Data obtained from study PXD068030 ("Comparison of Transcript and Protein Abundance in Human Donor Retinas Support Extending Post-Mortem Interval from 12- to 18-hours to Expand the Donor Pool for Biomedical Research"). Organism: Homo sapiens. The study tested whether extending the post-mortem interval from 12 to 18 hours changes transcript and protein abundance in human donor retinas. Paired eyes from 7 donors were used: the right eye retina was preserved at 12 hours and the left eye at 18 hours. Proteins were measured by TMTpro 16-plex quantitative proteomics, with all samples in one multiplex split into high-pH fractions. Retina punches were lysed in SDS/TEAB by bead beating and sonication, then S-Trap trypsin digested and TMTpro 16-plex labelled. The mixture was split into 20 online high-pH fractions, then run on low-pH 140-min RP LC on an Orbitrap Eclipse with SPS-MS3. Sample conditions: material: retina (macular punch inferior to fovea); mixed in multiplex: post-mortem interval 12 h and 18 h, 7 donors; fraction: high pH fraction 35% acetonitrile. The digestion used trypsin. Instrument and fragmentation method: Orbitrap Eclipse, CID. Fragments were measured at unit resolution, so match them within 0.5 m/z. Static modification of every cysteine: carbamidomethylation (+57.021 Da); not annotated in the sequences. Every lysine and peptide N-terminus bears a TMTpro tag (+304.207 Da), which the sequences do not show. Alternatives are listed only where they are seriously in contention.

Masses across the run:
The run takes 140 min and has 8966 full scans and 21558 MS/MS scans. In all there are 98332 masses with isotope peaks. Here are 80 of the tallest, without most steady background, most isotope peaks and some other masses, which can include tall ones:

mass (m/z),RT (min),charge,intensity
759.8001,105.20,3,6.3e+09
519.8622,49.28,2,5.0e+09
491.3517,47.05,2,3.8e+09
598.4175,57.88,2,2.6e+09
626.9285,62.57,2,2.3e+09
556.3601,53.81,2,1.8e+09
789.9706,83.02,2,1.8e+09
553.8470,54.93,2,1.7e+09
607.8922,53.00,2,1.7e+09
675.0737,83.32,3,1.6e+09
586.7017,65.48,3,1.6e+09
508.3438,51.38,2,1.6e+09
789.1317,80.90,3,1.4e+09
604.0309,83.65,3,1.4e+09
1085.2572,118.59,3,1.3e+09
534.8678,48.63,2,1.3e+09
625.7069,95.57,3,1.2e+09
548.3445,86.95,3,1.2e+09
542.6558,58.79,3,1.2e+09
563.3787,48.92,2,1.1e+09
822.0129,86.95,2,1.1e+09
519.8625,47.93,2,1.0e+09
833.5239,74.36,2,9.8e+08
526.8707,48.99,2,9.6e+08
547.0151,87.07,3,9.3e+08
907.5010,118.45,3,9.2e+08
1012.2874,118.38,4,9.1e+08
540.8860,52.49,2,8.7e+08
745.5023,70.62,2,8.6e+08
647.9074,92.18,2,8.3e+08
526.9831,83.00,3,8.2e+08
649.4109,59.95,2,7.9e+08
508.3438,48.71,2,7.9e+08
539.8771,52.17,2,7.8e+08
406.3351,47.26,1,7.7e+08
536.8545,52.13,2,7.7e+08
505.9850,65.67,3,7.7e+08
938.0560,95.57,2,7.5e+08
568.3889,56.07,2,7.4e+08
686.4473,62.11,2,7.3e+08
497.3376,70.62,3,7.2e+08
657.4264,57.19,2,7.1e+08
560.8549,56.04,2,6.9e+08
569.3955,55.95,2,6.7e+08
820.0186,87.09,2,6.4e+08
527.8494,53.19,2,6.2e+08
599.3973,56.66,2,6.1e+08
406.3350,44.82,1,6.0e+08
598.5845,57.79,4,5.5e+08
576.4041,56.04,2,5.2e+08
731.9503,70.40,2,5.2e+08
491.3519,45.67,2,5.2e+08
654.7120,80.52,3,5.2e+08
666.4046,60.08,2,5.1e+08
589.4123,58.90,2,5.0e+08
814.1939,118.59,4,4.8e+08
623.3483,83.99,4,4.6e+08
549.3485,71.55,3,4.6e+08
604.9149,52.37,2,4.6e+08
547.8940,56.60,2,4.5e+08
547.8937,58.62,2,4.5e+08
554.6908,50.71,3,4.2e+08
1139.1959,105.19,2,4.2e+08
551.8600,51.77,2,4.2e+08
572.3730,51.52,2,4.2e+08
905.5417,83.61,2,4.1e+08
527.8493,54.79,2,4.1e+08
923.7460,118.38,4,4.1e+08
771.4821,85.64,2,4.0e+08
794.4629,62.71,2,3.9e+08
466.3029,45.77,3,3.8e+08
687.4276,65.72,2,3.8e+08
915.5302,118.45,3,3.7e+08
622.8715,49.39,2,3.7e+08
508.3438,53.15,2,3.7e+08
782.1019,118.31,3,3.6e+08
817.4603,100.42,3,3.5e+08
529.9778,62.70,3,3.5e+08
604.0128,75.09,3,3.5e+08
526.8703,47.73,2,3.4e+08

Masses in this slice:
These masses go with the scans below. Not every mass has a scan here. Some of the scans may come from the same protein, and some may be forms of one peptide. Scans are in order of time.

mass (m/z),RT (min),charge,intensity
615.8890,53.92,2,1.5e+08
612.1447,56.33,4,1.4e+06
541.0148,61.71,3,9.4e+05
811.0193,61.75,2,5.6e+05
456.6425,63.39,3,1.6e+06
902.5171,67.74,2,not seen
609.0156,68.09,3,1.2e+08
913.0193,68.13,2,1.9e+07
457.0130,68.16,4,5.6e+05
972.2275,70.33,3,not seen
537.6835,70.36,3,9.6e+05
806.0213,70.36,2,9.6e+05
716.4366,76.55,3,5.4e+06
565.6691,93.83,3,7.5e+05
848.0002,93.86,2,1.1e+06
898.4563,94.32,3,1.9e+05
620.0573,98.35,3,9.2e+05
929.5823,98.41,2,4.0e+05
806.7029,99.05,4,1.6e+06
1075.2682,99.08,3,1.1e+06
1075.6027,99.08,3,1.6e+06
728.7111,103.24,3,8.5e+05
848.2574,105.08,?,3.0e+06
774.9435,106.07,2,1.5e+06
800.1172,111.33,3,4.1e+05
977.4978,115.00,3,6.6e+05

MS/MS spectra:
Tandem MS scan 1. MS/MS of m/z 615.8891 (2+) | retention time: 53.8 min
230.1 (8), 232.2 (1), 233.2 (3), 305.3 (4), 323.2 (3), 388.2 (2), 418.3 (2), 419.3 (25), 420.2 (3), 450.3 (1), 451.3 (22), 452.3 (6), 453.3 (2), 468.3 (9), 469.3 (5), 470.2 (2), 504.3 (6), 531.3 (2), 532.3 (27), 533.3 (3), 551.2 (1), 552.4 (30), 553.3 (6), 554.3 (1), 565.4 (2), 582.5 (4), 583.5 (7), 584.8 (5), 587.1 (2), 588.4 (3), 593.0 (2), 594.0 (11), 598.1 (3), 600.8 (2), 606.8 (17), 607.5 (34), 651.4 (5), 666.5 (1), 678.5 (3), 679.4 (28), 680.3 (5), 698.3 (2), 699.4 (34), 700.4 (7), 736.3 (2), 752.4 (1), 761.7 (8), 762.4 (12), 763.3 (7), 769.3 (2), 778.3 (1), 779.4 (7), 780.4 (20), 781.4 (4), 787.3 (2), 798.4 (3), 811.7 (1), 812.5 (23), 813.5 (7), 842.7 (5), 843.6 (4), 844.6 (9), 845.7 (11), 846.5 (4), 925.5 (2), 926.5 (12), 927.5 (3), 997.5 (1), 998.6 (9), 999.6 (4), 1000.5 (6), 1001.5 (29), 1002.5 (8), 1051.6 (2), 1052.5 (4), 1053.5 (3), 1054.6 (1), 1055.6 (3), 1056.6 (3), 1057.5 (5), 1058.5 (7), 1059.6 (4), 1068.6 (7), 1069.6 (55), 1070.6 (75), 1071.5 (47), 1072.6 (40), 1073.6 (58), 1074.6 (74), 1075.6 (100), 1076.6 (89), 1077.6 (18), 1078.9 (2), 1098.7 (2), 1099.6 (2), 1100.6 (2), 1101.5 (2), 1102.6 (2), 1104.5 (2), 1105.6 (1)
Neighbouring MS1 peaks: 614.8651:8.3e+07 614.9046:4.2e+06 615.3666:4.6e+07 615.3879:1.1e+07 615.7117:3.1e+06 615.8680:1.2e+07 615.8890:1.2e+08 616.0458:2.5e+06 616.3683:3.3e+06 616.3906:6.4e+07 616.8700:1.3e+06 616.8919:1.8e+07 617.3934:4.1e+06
Best match: unassigned

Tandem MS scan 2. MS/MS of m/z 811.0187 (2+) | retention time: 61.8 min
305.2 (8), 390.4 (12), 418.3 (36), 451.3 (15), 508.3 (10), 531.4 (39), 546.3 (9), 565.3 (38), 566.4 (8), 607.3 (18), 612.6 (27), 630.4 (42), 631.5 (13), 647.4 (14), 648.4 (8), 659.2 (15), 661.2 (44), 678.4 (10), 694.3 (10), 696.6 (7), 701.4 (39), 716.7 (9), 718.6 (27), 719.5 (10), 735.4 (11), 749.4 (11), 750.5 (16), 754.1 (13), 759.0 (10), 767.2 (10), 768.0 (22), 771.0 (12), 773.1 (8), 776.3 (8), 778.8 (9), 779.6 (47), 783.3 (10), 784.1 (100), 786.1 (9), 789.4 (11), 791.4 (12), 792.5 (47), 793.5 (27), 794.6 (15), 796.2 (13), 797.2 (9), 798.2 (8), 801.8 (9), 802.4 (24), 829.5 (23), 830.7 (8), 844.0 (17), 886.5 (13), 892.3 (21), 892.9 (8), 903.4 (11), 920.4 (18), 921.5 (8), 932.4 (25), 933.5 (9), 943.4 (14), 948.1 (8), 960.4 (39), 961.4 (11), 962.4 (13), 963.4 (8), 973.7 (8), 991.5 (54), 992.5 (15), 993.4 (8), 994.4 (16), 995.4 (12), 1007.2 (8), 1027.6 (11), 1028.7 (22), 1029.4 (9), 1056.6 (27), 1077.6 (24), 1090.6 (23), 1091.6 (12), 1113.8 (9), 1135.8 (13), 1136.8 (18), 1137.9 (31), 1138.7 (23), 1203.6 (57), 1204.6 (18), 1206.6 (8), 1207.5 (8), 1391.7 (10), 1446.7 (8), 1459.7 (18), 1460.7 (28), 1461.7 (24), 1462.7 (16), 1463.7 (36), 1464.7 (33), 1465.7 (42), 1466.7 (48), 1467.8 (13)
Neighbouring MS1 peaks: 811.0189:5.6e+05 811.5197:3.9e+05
Best match: ILVAQGGLGGK
Confidence: very strong, 99%
Protein: GTP-binding protein 10 (GTPBP10, A4D1E9)
What each peak is:
y10 1203.6
y8 991.5
y6 792.5
b3 630.4
b4 701.4
b2 531.4
y3 565.3
b1 418.3
b8 1056.6
y6 M+1 793.5
b5 829.5
y9 1090.6
y10 M+1 1204.6
y7 920.4
y8 M+1 992.5
y1 451.3
b3 M+1 631.5
b6 886.5
a1 390.4
y9 M+1 1091.6
y5 735.4
y2 508.3
y4 678.4
b5 M+1 830.7
y3 M+1 566.4
y7 M+1 921.5

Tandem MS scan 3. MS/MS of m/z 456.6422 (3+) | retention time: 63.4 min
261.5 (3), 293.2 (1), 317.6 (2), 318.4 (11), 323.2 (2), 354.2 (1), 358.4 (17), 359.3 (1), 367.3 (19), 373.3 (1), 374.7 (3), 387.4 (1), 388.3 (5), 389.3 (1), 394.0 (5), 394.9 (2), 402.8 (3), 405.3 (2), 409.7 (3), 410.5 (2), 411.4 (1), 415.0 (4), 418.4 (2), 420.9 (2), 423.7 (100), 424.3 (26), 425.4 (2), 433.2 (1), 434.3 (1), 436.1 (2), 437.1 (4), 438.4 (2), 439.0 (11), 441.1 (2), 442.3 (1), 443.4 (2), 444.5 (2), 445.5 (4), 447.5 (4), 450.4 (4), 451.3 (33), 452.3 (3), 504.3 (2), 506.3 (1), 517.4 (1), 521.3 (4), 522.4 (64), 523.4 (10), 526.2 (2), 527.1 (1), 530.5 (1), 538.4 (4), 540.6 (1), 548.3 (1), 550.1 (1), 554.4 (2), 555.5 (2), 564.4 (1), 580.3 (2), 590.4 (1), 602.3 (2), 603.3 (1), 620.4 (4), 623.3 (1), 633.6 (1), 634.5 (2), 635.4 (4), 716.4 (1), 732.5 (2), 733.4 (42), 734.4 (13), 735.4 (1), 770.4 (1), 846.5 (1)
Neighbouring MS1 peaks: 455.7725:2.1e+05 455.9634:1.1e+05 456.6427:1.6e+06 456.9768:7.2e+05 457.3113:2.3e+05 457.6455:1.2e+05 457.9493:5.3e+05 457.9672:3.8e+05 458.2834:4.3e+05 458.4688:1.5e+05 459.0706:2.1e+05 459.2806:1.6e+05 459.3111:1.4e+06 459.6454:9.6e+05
Best match: TLTLIAK
Confidence: moderate, 80%
Protein: Disabled homolog 2-interacting protein (DAB2IP, Q5VWQ8) (or a close relative), if the peptide is right
What each peak is:
b5(2+) 423.7
y2 522.4
b4 733.4
y1 451.3
b4(2+) 367.3
b4-18(2+) 358.4
b4 M+1 734.4
y3(2+) 318.4
y2 M+1 523.4
b3 620.4
y3 635.4
y1 M+1 452.3
y4(2+) 374.7
b3-18 602.3
b3-18 M+1 603.3

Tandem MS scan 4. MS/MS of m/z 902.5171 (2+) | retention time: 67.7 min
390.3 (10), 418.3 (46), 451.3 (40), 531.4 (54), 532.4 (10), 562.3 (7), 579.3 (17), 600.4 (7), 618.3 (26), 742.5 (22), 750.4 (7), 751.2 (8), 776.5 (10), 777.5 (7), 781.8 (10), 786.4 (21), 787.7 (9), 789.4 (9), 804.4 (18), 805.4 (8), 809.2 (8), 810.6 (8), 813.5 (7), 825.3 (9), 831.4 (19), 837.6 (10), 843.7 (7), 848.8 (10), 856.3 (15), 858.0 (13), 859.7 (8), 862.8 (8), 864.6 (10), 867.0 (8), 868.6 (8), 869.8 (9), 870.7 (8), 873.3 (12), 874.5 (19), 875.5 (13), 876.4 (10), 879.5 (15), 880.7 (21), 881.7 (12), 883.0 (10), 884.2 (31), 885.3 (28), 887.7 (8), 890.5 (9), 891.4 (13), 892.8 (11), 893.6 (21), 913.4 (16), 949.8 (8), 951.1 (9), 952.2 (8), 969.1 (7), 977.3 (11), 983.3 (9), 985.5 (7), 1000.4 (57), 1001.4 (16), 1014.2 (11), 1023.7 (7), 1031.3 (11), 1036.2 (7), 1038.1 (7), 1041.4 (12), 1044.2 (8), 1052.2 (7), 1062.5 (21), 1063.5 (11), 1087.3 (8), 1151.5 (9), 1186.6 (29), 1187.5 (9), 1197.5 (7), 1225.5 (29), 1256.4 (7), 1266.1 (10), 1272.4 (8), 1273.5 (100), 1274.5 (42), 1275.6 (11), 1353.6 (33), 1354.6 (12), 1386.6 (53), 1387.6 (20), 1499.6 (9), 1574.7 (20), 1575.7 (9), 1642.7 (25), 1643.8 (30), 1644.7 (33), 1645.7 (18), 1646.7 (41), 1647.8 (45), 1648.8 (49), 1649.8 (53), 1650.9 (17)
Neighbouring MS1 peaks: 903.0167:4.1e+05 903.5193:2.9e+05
Best match: LISWSGNYQK
Confidence: very strong, 99%
Protein: Echinoderm microtubule-associated protein-like 1 (EML1, O00423)
What each peak is:
y8 1273.5
y6 1000.4
b2 531.4
y9 1386.6
b1 418.3
y8 M+1 1274.5
y1 451.3
b9 1353.6
b8 1225.5
y7 1186.6
b3 618.3
y3 742.5
b4-18 786.4
b7 1062.5
p-18(2+) 893.6
y9 M+1 1387.6
b4 804.4
y2 579.3
y5 913.4
y6 M+1 1001.4
y4 856.3
b5 891.4
b9 M+1 1354.6
b7 M+1 1063.5
b2 M+1 532.4
a4 776.5
a1 390.3
y7 M+1 1187.5
b4 M+1 805.4
b3-18 600.4
a8 1197.5
y2-17 562.3

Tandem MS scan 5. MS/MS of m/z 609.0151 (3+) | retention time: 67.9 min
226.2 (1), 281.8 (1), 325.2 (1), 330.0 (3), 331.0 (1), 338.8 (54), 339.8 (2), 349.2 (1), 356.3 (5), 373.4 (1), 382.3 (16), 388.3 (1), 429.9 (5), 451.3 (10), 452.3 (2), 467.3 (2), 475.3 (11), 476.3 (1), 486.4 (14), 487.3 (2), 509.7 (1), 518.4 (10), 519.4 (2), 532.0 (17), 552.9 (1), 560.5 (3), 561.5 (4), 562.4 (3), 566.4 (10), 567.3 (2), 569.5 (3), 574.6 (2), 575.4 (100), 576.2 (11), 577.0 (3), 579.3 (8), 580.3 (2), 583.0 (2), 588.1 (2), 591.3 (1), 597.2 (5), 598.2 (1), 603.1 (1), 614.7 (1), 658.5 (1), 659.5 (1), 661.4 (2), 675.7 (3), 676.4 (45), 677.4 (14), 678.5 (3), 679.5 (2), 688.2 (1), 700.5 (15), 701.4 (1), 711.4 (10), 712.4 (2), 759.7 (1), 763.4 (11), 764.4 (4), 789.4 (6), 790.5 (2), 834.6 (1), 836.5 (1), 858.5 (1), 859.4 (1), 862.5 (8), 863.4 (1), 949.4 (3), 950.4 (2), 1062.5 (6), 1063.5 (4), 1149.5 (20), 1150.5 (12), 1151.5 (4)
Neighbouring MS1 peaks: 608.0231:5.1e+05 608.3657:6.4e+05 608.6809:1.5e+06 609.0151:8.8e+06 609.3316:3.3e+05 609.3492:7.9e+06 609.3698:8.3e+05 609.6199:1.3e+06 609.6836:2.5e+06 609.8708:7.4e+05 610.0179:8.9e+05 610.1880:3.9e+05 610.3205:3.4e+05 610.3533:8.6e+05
Best match: GIWQCLSPQK
Confidence: very strong, 99%
Protein: RPE-retinal G protein-coupled receptor (RGR, P47804)
What each peak is:
b7(2+) 575.4
y3(2+) 338.8
y3 676.4
b7 1149.5
b6(2+) 532.0
y4(2+) 382.3
y3 M+1 677.4
b7 M+1 1150.5
y4 763.4
b2 475.3
y1 451.3
b7-18(2+) 566.4
y2 579.3
b6 1062.5
b4 789.4
y5-18(2+) 429.9
b6 M+1 1063.5
y4 M+1 764.4
b5 949.4
b4 M+1 790.5
b3 661.4
y1 M+1 452.3
b5 M+1 950.4
y2 M+1 580.3
b2 M+1 476.3

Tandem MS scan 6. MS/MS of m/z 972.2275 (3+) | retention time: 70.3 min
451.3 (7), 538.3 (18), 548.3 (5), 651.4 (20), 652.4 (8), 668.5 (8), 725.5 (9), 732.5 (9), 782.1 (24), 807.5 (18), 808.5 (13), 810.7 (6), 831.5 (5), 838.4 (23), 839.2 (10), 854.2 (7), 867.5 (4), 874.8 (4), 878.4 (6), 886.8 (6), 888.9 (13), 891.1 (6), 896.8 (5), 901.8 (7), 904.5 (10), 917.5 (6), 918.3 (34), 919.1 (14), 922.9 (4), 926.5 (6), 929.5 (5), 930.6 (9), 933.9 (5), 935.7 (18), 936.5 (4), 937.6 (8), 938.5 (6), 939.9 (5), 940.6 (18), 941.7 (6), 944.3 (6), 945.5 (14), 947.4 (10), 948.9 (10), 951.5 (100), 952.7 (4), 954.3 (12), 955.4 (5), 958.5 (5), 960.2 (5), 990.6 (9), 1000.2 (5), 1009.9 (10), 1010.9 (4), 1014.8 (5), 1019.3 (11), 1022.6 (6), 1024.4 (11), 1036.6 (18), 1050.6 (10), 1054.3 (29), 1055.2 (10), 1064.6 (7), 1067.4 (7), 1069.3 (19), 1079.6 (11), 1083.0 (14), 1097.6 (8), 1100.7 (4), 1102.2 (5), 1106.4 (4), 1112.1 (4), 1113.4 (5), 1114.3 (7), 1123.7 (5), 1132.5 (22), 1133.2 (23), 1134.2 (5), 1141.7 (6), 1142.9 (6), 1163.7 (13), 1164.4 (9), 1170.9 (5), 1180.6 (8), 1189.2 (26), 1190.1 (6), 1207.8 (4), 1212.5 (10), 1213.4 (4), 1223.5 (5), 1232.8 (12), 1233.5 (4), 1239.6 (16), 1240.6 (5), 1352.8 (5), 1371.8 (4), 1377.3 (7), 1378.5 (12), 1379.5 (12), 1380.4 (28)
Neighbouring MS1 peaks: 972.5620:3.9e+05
Best match: KNENLQNLLCGSGAGVISK
Confidence: very strong, 99%
Protein: Mitochondrial thiamine pyrophosphate carrier (SLC25A19, Q9HC21)
What each peak is:
b10(2+) 918.3
b17(2+) 1189.2
b8(2+) or y13-17(2+) 782.1
b9(2+) 838.4
b16(2+) 1132.5
y3 651.4
y2 538.3
y7 935.7
y5 807.5
y10 1239.6
b15(2+) 1083.0
b18(2+) 1232.8
y9 1079.6
b13(2+) 1019.3
b7(2+) 725.5
y4-18 732.5
b12(2+) 990.6
y3 M+1 652.4
y1 451.3
y6 878.4
y8 1022.6
y7-18 917.5
y11 1352.8
y10 M+1 1240.6
b5 1207.8

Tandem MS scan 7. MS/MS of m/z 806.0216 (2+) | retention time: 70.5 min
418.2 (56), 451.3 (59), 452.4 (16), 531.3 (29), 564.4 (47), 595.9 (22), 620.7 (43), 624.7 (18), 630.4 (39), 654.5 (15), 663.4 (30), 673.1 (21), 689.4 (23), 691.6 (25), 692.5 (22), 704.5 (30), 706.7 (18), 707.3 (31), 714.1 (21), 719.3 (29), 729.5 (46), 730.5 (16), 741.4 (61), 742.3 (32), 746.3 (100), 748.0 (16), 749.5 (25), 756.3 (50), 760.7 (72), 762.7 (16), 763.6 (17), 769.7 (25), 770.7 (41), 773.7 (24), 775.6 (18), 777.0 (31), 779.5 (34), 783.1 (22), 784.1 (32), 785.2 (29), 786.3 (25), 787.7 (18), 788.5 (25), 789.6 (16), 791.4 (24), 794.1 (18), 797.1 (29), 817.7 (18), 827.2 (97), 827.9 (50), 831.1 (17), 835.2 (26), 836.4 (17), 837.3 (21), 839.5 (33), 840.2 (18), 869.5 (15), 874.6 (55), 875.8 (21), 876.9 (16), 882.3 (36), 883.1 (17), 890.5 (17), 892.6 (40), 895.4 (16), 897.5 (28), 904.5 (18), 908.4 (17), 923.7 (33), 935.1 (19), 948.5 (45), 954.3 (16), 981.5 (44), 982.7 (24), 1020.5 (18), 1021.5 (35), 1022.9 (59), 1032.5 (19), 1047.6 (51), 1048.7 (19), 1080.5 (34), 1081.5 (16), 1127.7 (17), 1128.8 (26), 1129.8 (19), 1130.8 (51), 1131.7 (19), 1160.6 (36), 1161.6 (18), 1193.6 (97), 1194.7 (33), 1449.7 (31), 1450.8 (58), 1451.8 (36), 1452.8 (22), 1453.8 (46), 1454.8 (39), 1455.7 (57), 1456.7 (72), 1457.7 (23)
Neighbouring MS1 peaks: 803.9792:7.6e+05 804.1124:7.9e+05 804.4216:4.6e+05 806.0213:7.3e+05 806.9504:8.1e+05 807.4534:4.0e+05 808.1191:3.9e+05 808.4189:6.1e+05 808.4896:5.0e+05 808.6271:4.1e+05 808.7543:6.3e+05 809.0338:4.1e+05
Best match: ITSTLQVLK
Confidence: strong, 90%
Protein: PDZ domain-containing protein 8 (PDZD8, Q8NEN9)
What each peak is:
y8 1193.6
y1 451.3
b1 418.2
b7 1047.6
y2 564.4
b6 948.5
b8 1160.6
y8 M+1 1194.7
b4 707.3
y3 663.4
p-18(2+) 797.1
y4 791.4
b4-18 689.4
b7 M+1 1048.7
y5 904.5
b8 M+1 1161.6
y1 M+1 452.4

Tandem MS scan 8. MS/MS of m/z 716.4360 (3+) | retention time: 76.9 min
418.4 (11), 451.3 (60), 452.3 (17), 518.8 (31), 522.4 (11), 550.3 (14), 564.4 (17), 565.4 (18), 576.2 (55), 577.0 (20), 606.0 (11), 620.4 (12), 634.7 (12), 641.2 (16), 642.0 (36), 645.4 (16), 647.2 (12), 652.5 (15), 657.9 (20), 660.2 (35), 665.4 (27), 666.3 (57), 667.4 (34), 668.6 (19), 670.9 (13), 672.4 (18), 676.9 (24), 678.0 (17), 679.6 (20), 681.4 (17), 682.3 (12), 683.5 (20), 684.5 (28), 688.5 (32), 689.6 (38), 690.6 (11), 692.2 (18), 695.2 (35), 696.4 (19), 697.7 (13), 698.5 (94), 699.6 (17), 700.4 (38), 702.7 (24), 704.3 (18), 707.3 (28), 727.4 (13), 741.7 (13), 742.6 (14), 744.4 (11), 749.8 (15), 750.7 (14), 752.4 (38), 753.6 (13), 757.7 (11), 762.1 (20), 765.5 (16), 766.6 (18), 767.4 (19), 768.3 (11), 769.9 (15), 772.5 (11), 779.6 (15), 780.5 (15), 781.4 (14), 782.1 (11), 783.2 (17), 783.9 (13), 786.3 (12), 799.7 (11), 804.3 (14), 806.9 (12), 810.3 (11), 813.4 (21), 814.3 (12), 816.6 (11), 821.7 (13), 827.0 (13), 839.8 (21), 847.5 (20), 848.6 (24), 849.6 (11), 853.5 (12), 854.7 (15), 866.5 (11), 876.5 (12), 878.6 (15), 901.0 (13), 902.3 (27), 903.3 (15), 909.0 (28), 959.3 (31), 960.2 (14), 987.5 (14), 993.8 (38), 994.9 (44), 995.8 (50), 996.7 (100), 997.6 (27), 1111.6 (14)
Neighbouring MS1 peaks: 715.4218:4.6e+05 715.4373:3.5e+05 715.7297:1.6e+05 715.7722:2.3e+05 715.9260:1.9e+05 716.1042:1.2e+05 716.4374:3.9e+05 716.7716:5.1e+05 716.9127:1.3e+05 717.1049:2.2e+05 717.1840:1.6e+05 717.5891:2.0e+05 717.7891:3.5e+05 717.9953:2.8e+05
Best match: KALDDMISTLK
Confidence: moderate, 70%
Protein: T-complex protein 1 subunit gamma (CCT3, P49368), if the peptide is right
What each peak is:
y6 996.7
b7(2+) 698.5
y1 451.3
b5(2+) 576.2
b7-18(2+) 689.6
y4 752.4
b6(2+) 642.0
b4(2+) 518.8
y6 M+1 997.6
y3 665.4
y1 M+1 452.3
y2 564.4
y7 1111.6
y4 M+1 753.6

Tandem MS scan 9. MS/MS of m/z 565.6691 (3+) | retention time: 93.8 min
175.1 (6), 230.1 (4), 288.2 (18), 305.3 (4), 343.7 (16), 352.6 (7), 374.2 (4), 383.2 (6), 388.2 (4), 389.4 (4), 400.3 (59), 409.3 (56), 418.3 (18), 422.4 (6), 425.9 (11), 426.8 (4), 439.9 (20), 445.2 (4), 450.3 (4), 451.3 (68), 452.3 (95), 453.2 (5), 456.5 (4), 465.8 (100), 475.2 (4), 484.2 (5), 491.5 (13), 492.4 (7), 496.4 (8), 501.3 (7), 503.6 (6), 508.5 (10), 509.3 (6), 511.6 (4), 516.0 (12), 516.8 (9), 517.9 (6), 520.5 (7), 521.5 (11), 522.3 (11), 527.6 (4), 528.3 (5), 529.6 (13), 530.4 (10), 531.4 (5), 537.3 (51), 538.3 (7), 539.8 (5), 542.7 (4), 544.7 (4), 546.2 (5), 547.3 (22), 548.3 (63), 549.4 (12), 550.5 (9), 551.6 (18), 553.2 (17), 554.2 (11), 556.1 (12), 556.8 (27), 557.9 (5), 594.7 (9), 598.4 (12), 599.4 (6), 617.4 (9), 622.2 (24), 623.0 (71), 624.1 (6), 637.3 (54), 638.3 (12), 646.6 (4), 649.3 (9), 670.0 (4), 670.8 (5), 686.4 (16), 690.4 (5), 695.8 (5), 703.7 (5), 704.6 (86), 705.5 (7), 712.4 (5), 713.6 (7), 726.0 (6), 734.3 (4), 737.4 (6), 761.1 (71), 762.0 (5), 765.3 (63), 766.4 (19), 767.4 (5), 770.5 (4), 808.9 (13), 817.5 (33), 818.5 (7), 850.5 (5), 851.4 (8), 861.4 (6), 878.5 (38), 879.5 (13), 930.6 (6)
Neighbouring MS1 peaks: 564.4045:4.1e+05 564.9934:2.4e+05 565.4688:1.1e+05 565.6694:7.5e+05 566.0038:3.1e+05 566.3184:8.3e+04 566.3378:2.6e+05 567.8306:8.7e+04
Best match: LQASLLQWYLR
Confidence: very strong, 99%
Protein: Palmitoyl thioesterase CPT1C (CPT1C, Q8TCG5)
What each peak is:
b6(2+) 465.8
b9(2+) 704.6
b8(2+) 623.0
b10(2+) 761.1
y3 451.3
y5 765.3
b5-18(2+) 400.3
b5(2+) 409.3
y4 637.3
y6 878.5
b5 817.5
y6(2+) 439.9
y5 M+1 766.4
b1 418.3
y2 288.2
b4-18 686.4
y6 M+1 879.5
y4 M+1 638.3
b3 617.4
y7(2+) 496.4
b5 M+1 818.5
b6 930.6
y5(2+) 383.2
y1 175.1
y8(2+) 539.8
b2-18 528.3

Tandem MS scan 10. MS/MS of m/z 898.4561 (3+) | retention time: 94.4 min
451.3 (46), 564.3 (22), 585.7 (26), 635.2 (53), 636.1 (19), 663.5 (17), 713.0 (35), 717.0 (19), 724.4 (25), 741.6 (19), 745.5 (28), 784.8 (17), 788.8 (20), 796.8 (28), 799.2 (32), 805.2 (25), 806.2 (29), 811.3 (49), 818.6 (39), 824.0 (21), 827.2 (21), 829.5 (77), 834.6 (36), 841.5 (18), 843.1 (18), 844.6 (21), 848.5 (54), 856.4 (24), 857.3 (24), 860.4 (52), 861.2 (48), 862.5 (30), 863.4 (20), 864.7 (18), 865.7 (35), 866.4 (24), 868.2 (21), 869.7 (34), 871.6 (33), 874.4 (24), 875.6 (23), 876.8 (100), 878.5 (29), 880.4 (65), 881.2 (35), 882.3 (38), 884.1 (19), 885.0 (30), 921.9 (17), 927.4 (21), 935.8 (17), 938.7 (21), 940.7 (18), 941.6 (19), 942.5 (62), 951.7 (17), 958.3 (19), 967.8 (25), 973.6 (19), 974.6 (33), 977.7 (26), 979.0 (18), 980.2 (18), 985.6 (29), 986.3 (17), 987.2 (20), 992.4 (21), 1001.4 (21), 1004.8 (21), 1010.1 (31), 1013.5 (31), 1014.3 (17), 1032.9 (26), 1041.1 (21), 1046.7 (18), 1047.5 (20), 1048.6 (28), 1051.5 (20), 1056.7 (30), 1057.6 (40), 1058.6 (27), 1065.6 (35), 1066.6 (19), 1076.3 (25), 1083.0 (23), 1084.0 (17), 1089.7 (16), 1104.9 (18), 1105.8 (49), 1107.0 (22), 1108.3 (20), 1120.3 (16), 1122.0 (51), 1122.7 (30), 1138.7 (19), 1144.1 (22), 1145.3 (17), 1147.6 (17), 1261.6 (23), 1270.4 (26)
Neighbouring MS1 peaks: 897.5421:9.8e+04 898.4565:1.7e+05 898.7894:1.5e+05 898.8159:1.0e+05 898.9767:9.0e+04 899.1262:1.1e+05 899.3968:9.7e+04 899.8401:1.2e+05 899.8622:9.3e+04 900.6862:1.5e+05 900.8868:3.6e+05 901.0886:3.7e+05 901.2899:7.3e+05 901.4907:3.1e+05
Best match: IHWWENVYGFDMSCIK
Confidence: very strong, 99%
Protein: Protein arginine N-methyltransferase 1 (PRMT1, Q99873)
What each peak is:
b11(2+) 876.8
y5 942.5
b7(2+) 635.2
b15(2+) 1122.0
y4 811.3
y1 451.3
y6 1057.6
y9(2+) 713.0
b14(2+) 1065.6
b5 or b14-18(2+) 1056.7
b13(2+) 985.6
b9(2+) 745.5
y6 M+1 1058.6
y3 724.4
y8 1261.6
y2 564.3
b4 927.4
b8(2+) 717.0
y15(2+) 1138.7
y12(2+) 884.1

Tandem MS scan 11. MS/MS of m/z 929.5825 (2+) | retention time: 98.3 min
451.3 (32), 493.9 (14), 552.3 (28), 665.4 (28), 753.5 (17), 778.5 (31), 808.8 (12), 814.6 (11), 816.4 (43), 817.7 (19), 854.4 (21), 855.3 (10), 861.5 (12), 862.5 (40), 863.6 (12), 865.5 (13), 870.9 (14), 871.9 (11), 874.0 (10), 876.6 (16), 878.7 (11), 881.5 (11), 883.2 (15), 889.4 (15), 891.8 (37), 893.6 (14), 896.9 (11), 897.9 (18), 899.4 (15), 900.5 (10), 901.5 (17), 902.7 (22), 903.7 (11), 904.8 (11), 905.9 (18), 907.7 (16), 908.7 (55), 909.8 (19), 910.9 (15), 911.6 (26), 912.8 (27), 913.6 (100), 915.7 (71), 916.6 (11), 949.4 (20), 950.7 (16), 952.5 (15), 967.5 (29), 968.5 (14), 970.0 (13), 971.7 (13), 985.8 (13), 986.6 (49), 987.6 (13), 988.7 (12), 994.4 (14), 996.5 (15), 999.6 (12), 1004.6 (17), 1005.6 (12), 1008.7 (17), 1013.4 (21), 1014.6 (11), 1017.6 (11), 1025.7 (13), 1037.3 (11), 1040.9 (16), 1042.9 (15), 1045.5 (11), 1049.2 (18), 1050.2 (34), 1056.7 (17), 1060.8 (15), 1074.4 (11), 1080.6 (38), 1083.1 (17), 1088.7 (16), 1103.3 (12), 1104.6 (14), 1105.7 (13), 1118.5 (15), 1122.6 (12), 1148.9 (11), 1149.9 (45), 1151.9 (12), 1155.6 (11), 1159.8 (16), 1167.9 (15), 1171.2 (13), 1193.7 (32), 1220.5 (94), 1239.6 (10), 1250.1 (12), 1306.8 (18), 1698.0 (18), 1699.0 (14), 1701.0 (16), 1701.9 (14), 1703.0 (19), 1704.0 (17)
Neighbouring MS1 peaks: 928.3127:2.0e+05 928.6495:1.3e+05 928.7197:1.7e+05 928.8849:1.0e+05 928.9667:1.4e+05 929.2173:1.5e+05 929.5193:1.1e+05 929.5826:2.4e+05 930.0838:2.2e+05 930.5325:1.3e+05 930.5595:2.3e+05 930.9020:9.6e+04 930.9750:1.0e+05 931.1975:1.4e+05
Best match: TAFETIILLTK
Confidence: very strong, 99%
Protein: GTP-binding protein 10 (GTPBP10, A4D1E9)
What each peak is:
b7 1080.6
y5 891.8
y1 451.3
b8 1193.7
y4 778.5
b6 967.5
y3 665.4
y2 552.3
b5 854.4
b6-18 949.4
b9 1306.8
b4 753.5
y6 1004.6
y7-17 1088.7
b6 M+1 968.5
y6 M+1 1005.6
b5 M+1 855.3

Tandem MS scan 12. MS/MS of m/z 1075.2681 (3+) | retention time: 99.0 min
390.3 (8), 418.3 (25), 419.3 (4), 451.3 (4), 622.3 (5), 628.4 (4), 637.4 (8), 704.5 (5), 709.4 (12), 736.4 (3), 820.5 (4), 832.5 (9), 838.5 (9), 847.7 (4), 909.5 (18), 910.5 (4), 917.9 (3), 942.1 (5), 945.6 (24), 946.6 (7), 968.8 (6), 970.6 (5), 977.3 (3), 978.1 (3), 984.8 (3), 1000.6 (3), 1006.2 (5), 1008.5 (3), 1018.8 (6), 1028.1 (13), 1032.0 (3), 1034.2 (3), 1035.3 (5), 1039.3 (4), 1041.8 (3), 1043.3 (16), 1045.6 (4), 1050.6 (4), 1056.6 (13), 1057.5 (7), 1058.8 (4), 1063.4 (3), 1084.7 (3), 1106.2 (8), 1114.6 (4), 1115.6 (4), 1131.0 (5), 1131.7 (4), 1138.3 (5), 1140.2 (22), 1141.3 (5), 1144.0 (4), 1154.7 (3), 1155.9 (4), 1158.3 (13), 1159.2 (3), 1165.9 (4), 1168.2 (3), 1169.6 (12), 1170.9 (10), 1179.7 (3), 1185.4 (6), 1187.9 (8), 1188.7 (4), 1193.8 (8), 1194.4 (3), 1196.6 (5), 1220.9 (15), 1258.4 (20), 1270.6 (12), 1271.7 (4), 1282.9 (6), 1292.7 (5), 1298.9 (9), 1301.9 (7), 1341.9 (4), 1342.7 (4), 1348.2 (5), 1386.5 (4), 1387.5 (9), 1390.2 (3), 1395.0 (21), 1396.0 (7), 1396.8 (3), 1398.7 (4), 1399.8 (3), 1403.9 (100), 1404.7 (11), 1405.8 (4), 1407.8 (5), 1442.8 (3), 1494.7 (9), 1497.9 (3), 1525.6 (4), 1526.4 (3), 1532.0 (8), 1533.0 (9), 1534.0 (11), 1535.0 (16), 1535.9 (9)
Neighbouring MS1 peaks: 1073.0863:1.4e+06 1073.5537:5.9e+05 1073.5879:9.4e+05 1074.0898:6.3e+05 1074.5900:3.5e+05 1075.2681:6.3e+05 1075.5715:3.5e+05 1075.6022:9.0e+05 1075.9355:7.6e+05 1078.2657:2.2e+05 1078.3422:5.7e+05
Best match: IPIGFIPLGETSSLSHTLFAESGNK
Confidence: very strong, 99%
Protein: Acylglycerol kinase, mitochondrial (AGK, Q53H12)
What each peak is:
y24(2+) 1403.9
b1 418.3
b6 945.6
y19(2+) 1140.2
b21(2+) 1258.4
y6 909.5
b17(2+) 1028.1
y7 1056.6
b19(2+) 1158.3
y4 709.4
y8 1169.6
y9 or y21(2+) 1270.6
y22(2+) 1298.9
y11 1494.7
b5 832.5
b24(2+) 1387.5
y5 838.5
b20(2+) 1193.8
a1 390.3
b6 M+1 946.6
y7 M+1 1057.5
y10 1407.8
y3 622.3
y15(2+) 942.1
b10 1341.9
b3 628.4
b1 M+1 419.3
y5-18 820.5
y1 451.3
y6 M+1 910.5
b10 M+1 1342.7
b8 1155.9
b11 1442.8
b18(2+) 1084.7

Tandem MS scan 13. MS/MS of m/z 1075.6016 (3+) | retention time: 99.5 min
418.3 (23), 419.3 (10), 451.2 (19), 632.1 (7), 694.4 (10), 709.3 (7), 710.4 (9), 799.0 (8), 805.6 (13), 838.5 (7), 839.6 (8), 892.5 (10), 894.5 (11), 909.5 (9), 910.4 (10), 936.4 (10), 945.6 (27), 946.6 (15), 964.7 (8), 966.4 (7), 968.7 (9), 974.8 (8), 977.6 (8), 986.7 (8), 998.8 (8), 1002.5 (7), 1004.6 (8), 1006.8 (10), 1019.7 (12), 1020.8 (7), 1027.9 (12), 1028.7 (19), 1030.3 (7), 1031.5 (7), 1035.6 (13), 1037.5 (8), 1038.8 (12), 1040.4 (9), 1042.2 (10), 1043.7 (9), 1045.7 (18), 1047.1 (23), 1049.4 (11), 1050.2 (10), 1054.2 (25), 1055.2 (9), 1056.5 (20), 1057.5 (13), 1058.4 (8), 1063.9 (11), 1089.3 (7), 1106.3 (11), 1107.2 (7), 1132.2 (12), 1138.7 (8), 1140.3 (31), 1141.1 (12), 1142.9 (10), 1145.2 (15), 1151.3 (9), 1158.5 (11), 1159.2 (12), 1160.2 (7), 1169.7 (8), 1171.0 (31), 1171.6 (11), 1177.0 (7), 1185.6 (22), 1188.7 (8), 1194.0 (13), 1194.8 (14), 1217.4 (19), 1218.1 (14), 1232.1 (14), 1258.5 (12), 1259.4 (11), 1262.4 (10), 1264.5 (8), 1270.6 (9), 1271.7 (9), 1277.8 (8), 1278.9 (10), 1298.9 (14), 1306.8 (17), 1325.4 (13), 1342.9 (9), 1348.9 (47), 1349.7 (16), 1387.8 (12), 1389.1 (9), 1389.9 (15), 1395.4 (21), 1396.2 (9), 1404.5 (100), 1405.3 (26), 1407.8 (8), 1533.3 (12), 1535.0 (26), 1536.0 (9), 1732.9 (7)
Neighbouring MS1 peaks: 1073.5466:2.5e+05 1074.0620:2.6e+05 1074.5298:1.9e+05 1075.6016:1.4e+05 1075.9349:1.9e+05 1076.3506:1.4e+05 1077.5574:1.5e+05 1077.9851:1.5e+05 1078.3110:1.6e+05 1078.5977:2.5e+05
Best match: IPIGFIPLGETSSLSHTLFAESGNK as its M+1 isotope
Confidence: moderate, 75%
Competing matches: IPIGFIPLGETSSLSHTLFAESGN(deam)K (very weak, 25%)
Protein: Acylglycerol kinase, mitochondrial (AGK, Q53H12)
What each peak is for the first candidate:
y19(2+) 1140.3
b6 945.6
b1 418.3
y7 1056.5
y1 451.2
b6 M+1 946.6
y22(2+) 1298.9
b9-18 1194.8
y7 M+1 1057.5
b20(2+) 1194.0
b21(2+) 1258.5
y6-17 892.5
y16(2+) 1006.8
y24(3+) 936.4
y9 or y21(2+) 1270.6
b16-18(2+) 968.7
y6 909.5
y8 1169.7
y10 1407.8
b16(2+) 977.6
y4 709.3
y5 838.5

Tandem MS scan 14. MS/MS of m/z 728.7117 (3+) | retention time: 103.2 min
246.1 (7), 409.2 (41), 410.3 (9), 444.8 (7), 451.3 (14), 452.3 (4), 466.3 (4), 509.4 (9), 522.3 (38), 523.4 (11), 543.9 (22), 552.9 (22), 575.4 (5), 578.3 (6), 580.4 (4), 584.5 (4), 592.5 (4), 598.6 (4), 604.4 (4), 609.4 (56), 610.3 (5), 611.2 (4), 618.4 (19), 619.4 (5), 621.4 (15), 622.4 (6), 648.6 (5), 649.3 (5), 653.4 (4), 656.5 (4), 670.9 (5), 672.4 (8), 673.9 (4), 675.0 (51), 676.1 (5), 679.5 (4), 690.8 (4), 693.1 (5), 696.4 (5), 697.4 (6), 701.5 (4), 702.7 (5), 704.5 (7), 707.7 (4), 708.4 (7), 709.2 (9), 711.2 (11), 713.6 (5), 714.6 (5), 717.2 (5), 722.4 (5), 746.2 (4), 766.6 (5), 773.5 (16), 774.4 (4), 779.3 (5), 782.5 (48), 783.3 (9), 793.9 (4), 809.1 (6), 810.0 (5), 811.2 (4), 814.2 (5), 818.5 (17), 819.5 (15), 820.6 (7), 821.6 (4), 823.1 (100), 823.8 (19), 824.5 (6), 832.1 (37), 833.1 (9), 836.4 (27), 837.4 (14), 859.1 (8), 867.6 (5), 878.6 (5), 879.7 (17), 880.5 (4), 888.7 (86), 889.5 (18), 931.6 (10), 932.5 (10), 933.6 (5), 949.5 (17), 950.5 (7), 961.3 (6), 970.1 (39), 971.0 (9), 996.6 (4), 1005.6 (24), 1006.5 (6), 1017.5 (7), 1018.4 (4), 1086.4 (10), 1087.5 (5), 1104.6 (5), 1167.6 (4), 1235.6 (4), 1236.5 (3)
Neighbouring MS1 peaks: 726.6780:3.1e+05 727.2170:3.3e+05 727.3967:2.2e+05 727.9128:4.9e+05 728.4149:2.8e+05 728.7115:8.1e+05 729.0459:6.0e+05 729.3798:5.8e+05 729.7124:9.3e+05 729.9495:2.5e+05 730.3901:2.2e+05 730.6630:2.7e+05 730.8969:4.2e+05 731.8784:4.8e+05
Best match: CLFYESMLNTVLYAR
Confidence: very strong, 99%
Protein: Protein arginine N-methyltransferase 1 (PRMT1, Q99873)
What each peak is:
b11-18(2+) 823.1
b12(2+) 888.7
b7-18(2+) 609.4
b8(2+) 675.0
b10(2+) 782.5
y3 409.2
b13(2+) 970.1
y4 522.3
b11(2+) 832.1
y7 836.4
b14(2+) 1005.6
b6(2+) 552.9
b7(2+) 618.4
y8 949.5
y7-18 818.5
b12-18(2+) 879.7
b10-18(2+) 773.5
y5 621.4
y7 M+1 837.4
y4 M+1 523.4
b6-18 1086.4
y8-17 932.5
b5(2+) 509.4
y3 M+1 410.3
y2 246.1
y8 M+1 950.5
b5 1017.5
y5 M+1 622.4
a3 697.4
b2 578.3
y8-17 M+1 933.6
b6 1104.6
b6-18 M+1 1087.5
y10(2+) 584.5
y5-17 604.4
b7 1235.6
b5 M+1 1018.4
y10 1167.6
b7 M+1 1236.5

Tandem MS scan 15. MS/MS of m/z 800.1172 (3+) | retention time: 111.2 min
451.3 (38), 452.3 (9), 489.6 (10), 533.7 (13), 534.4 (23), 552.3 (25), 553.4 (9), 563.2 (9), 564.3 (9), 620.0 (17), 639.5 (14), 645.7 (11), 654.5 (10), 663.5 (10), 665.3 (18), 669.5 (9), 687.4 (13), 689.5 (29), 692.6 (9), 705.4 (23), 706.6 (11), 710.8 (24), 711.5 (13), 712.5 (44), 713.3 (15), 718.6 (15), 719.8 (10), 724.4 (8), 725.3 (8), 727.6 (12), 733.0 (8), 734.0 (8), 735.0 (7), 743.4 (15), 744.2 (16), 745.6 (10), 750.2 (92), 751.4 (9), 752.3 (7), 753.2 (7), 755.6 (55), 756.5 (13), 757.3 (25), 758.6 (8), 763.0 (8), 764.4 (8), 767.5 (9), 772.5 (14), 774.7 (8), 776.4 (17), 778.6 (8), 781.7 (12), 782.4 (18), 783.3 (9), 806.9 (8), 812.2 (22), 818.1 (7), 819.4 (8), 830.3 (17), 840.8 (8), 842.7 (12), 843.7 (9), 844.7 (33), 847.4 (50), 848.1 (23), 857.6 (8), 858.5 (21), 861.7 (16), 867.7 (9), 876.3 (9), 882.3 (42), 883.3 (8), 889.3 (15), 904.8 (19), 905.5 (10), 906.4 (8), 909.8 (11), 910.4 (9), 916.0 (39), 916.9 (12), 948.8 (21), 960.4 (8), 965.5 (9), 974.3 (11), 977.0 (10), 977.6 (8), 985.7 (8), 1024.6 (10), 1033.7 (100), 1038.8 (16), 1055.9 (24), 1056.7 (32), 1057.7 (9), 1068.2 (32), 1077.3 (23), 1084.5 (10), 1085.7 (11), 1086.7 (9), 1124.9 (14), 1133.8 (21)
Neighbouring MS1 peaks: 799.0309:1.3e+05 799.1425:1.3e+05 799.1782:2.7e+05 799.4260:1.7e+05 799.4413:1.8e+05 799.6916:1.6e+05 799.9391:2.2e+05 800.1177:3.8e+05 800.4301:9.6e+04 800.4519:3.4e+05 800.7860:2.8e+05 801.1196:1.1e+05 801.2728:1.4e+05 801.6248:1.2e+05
Best match: TPCHLLVLSLALADSGISLN
Confidence: very strong, 99%
Protein: RPE-retinal G protein-coupled receptor (RGR, P47804)
What each peak is:
b17(2+) 1033.7
b11(2+) 755.6
b13(2+) 847.4
b18-18(2+) 1068.2
b18(2+) 1077.3
y7 705.4
b12(2+) 812.2
b19(2+) 1133.8
y18(2+) or b15(2+) 948.8
b4-18 782.4
y8 776.4
y7 M+1 706.6
b3 or b9(2+) 663.5
b4-18 M+1 783.3
y10 960.4

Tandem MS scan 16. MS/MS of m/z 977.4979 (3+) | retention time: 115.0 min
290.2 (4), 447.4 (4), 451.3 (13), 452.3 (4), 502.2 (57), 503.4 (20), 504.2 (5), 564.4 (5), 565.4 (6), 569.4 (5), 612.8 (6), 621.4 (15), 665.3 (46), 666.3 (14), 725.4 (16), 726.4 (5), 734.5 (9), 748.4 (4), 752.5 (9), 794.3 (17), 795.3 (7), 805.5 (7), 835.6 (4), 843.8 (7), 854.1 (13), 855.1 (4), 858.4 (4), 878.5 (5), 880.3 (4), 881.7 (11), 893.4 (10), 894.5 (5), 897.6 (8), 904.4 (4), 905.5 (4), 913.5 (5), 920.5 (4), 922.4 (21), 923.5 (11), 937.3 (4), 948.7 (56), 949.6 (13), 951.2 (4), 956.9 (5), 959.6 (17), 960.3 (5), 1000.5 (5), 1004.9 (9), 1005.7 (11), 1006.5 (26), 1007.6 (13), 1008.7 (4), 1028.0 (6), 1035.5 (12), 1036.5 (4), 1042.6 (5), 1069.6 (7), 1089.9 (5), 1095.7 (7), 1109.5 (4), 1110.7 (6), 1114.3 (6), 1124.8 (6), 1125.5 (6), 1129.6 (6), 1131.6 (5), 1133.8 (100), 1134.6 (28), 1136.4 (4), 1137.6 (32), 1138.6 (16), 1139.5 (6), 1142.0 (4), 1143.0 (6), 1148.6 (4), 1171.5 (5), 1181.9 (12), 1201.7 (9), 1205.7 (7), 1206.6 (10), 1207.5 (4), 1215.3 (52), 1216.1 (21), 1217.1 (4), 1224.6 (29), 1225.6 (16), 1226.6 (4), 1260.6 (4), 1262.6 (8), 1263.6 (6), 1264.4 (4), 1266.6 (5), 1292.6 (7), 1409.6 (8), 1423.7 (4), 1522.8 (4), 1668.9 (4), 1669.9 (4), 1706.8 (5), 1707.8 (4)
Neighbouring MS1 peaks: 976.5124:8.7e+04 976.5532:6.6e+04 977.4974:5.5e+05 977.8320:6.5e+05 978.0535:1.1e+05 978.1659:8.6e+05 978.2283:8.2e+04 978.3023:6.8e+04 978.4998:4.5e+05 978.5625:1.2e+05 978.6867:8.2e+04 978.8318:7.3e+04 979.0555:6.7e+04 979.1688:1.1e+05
Best match: FLCPAIMSPSLFNLLQEYPDDR
Confidence: very strong, 99%
Protein: Disabled homolog 2-interacting protein (DAB2IP, Q5VWQ8)
What each peak is:
b17(2+) 1133.8
y4 502.2
b14(2+) 948.7
b18(2+) 1215.3
y5 665.3
b7 1137.6
b8 1224.6
b6 1006.5
y7 922.4
y4 M+1 503.4
y6 794.3
b3 725.4
b8 M+1 1225.6
b7 M+1 1138.6
y5 M+1 666.3
b6 M+1 1007.6
y14(2+) 854.1
y8 1035.5
y7 M+1 923.5
b8-18 1206.6
b5 893.4
b15(2+) 1004.9
b11-18(2+) 752.5
y10 1262.6
y11 1409.6
y15(2+) 897.6
y6 M+1 795.3
y13(2+) 805.5
b2 565.4
b3 M+1 726.4
y14 1706.8
b5 M+1 894.5
b12 M+1 1669.9
y8 M+1 1036.5
y9 1148.6
b8-18 M+1 1207.5
y7-18 904.4
y12 1522.8
y14 M+1 1707.8
b12 1668.9
y2 290.2

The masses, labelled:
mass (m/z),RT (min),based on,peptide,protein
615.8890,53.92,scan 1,unlabelled,-
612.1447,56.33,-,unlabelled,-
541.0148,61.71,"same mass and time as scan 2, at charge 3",ILVAQGGLGGK,GTPBP10
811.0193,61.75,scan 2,ILVAQGGLGGK,GTPBP10
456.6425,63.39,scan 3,TLTLIAK (uncertain),"DAB2IP (or a close relative), if the peptide is right"
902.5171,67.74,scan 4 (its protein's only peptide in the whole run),LISWSGNYQK,EML1 (rests on one peptide)
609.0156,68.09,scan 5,GIWQCLSPQK,RGR
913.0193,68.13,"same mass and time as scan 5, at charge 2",GIWQCLSPQK,RGR
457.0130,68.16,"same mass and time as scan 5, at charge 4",GIWQCLSPQK,RGR
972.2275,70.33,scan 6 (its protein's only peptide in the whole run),KNENLQNLLCGSGAGVISK,SLC25A19 (rests on one peptide)
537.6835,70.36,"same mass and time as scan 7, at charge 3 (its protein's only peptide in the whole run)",ITSTLQVLK,PDZD8 (rests on one peptide)
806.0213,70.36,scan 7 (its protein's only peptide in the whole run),ITSTLQVLK,PDZD8 (rests on one peptide)
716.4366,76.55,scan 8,KALDDMISTLK (uncertain),"CCT3, if the peptide is right"
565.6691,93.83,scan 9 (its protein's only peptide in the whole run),LQASLLQWYLR,CPT1C (rests on one peptide)
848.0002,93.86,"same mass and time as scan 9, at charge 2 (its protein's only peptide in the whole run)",LQASLLQWYLR,CPT1C (rests on one peptide)
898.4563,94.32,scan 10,IHWWENVYGFDMSCIK,PRMT1
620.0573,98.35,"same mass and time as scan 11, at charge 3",TAFETIILLTK,GTPBP10
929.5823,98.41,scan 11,TAFETIILLTK,GTPBP10
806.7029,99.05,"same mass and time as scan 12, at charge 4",IPIGFIPLGETSSLSHTLFAESGNK,AGK
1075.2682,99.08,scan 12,IPIGFIPLGETSSLSHTLFAESGNK,AGK
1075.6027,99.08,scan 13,IPIGFIPLGETSSLSHTLFAESGNK as its M+1 isotope (uncertain),AGK
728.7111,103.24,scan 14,CLFYESMLNTVLYAR,PRMT1
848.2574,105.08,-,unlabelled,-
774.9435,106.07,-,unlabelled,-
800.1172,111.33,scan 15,TPCHLLVLSLALADSGISLN,RGR
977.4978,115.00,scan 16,FLCPAIMSPSLFNLLQEYPDDR,DAB2IP

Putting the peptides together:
- Scans 2 and 11: 2 peptides of GTP-binding protein 10 (GTPBP10, A4D1E9). These scans cover residues 116-126 and 249-259 of its 387 residues.
- Scans 5 and 15: 2 peptides of RPE-retinal G protein-coupled receptor (RGR, P47804). These scans cover residues 49-68 and 275-284 of its 291 residues.
- Scans 10 and 14: 2 peptides of Protein arginine N-methyltransferase 1 (PRMT1, Q99873). These scans cover residues 167-181 and 213-228 of its 371 residues.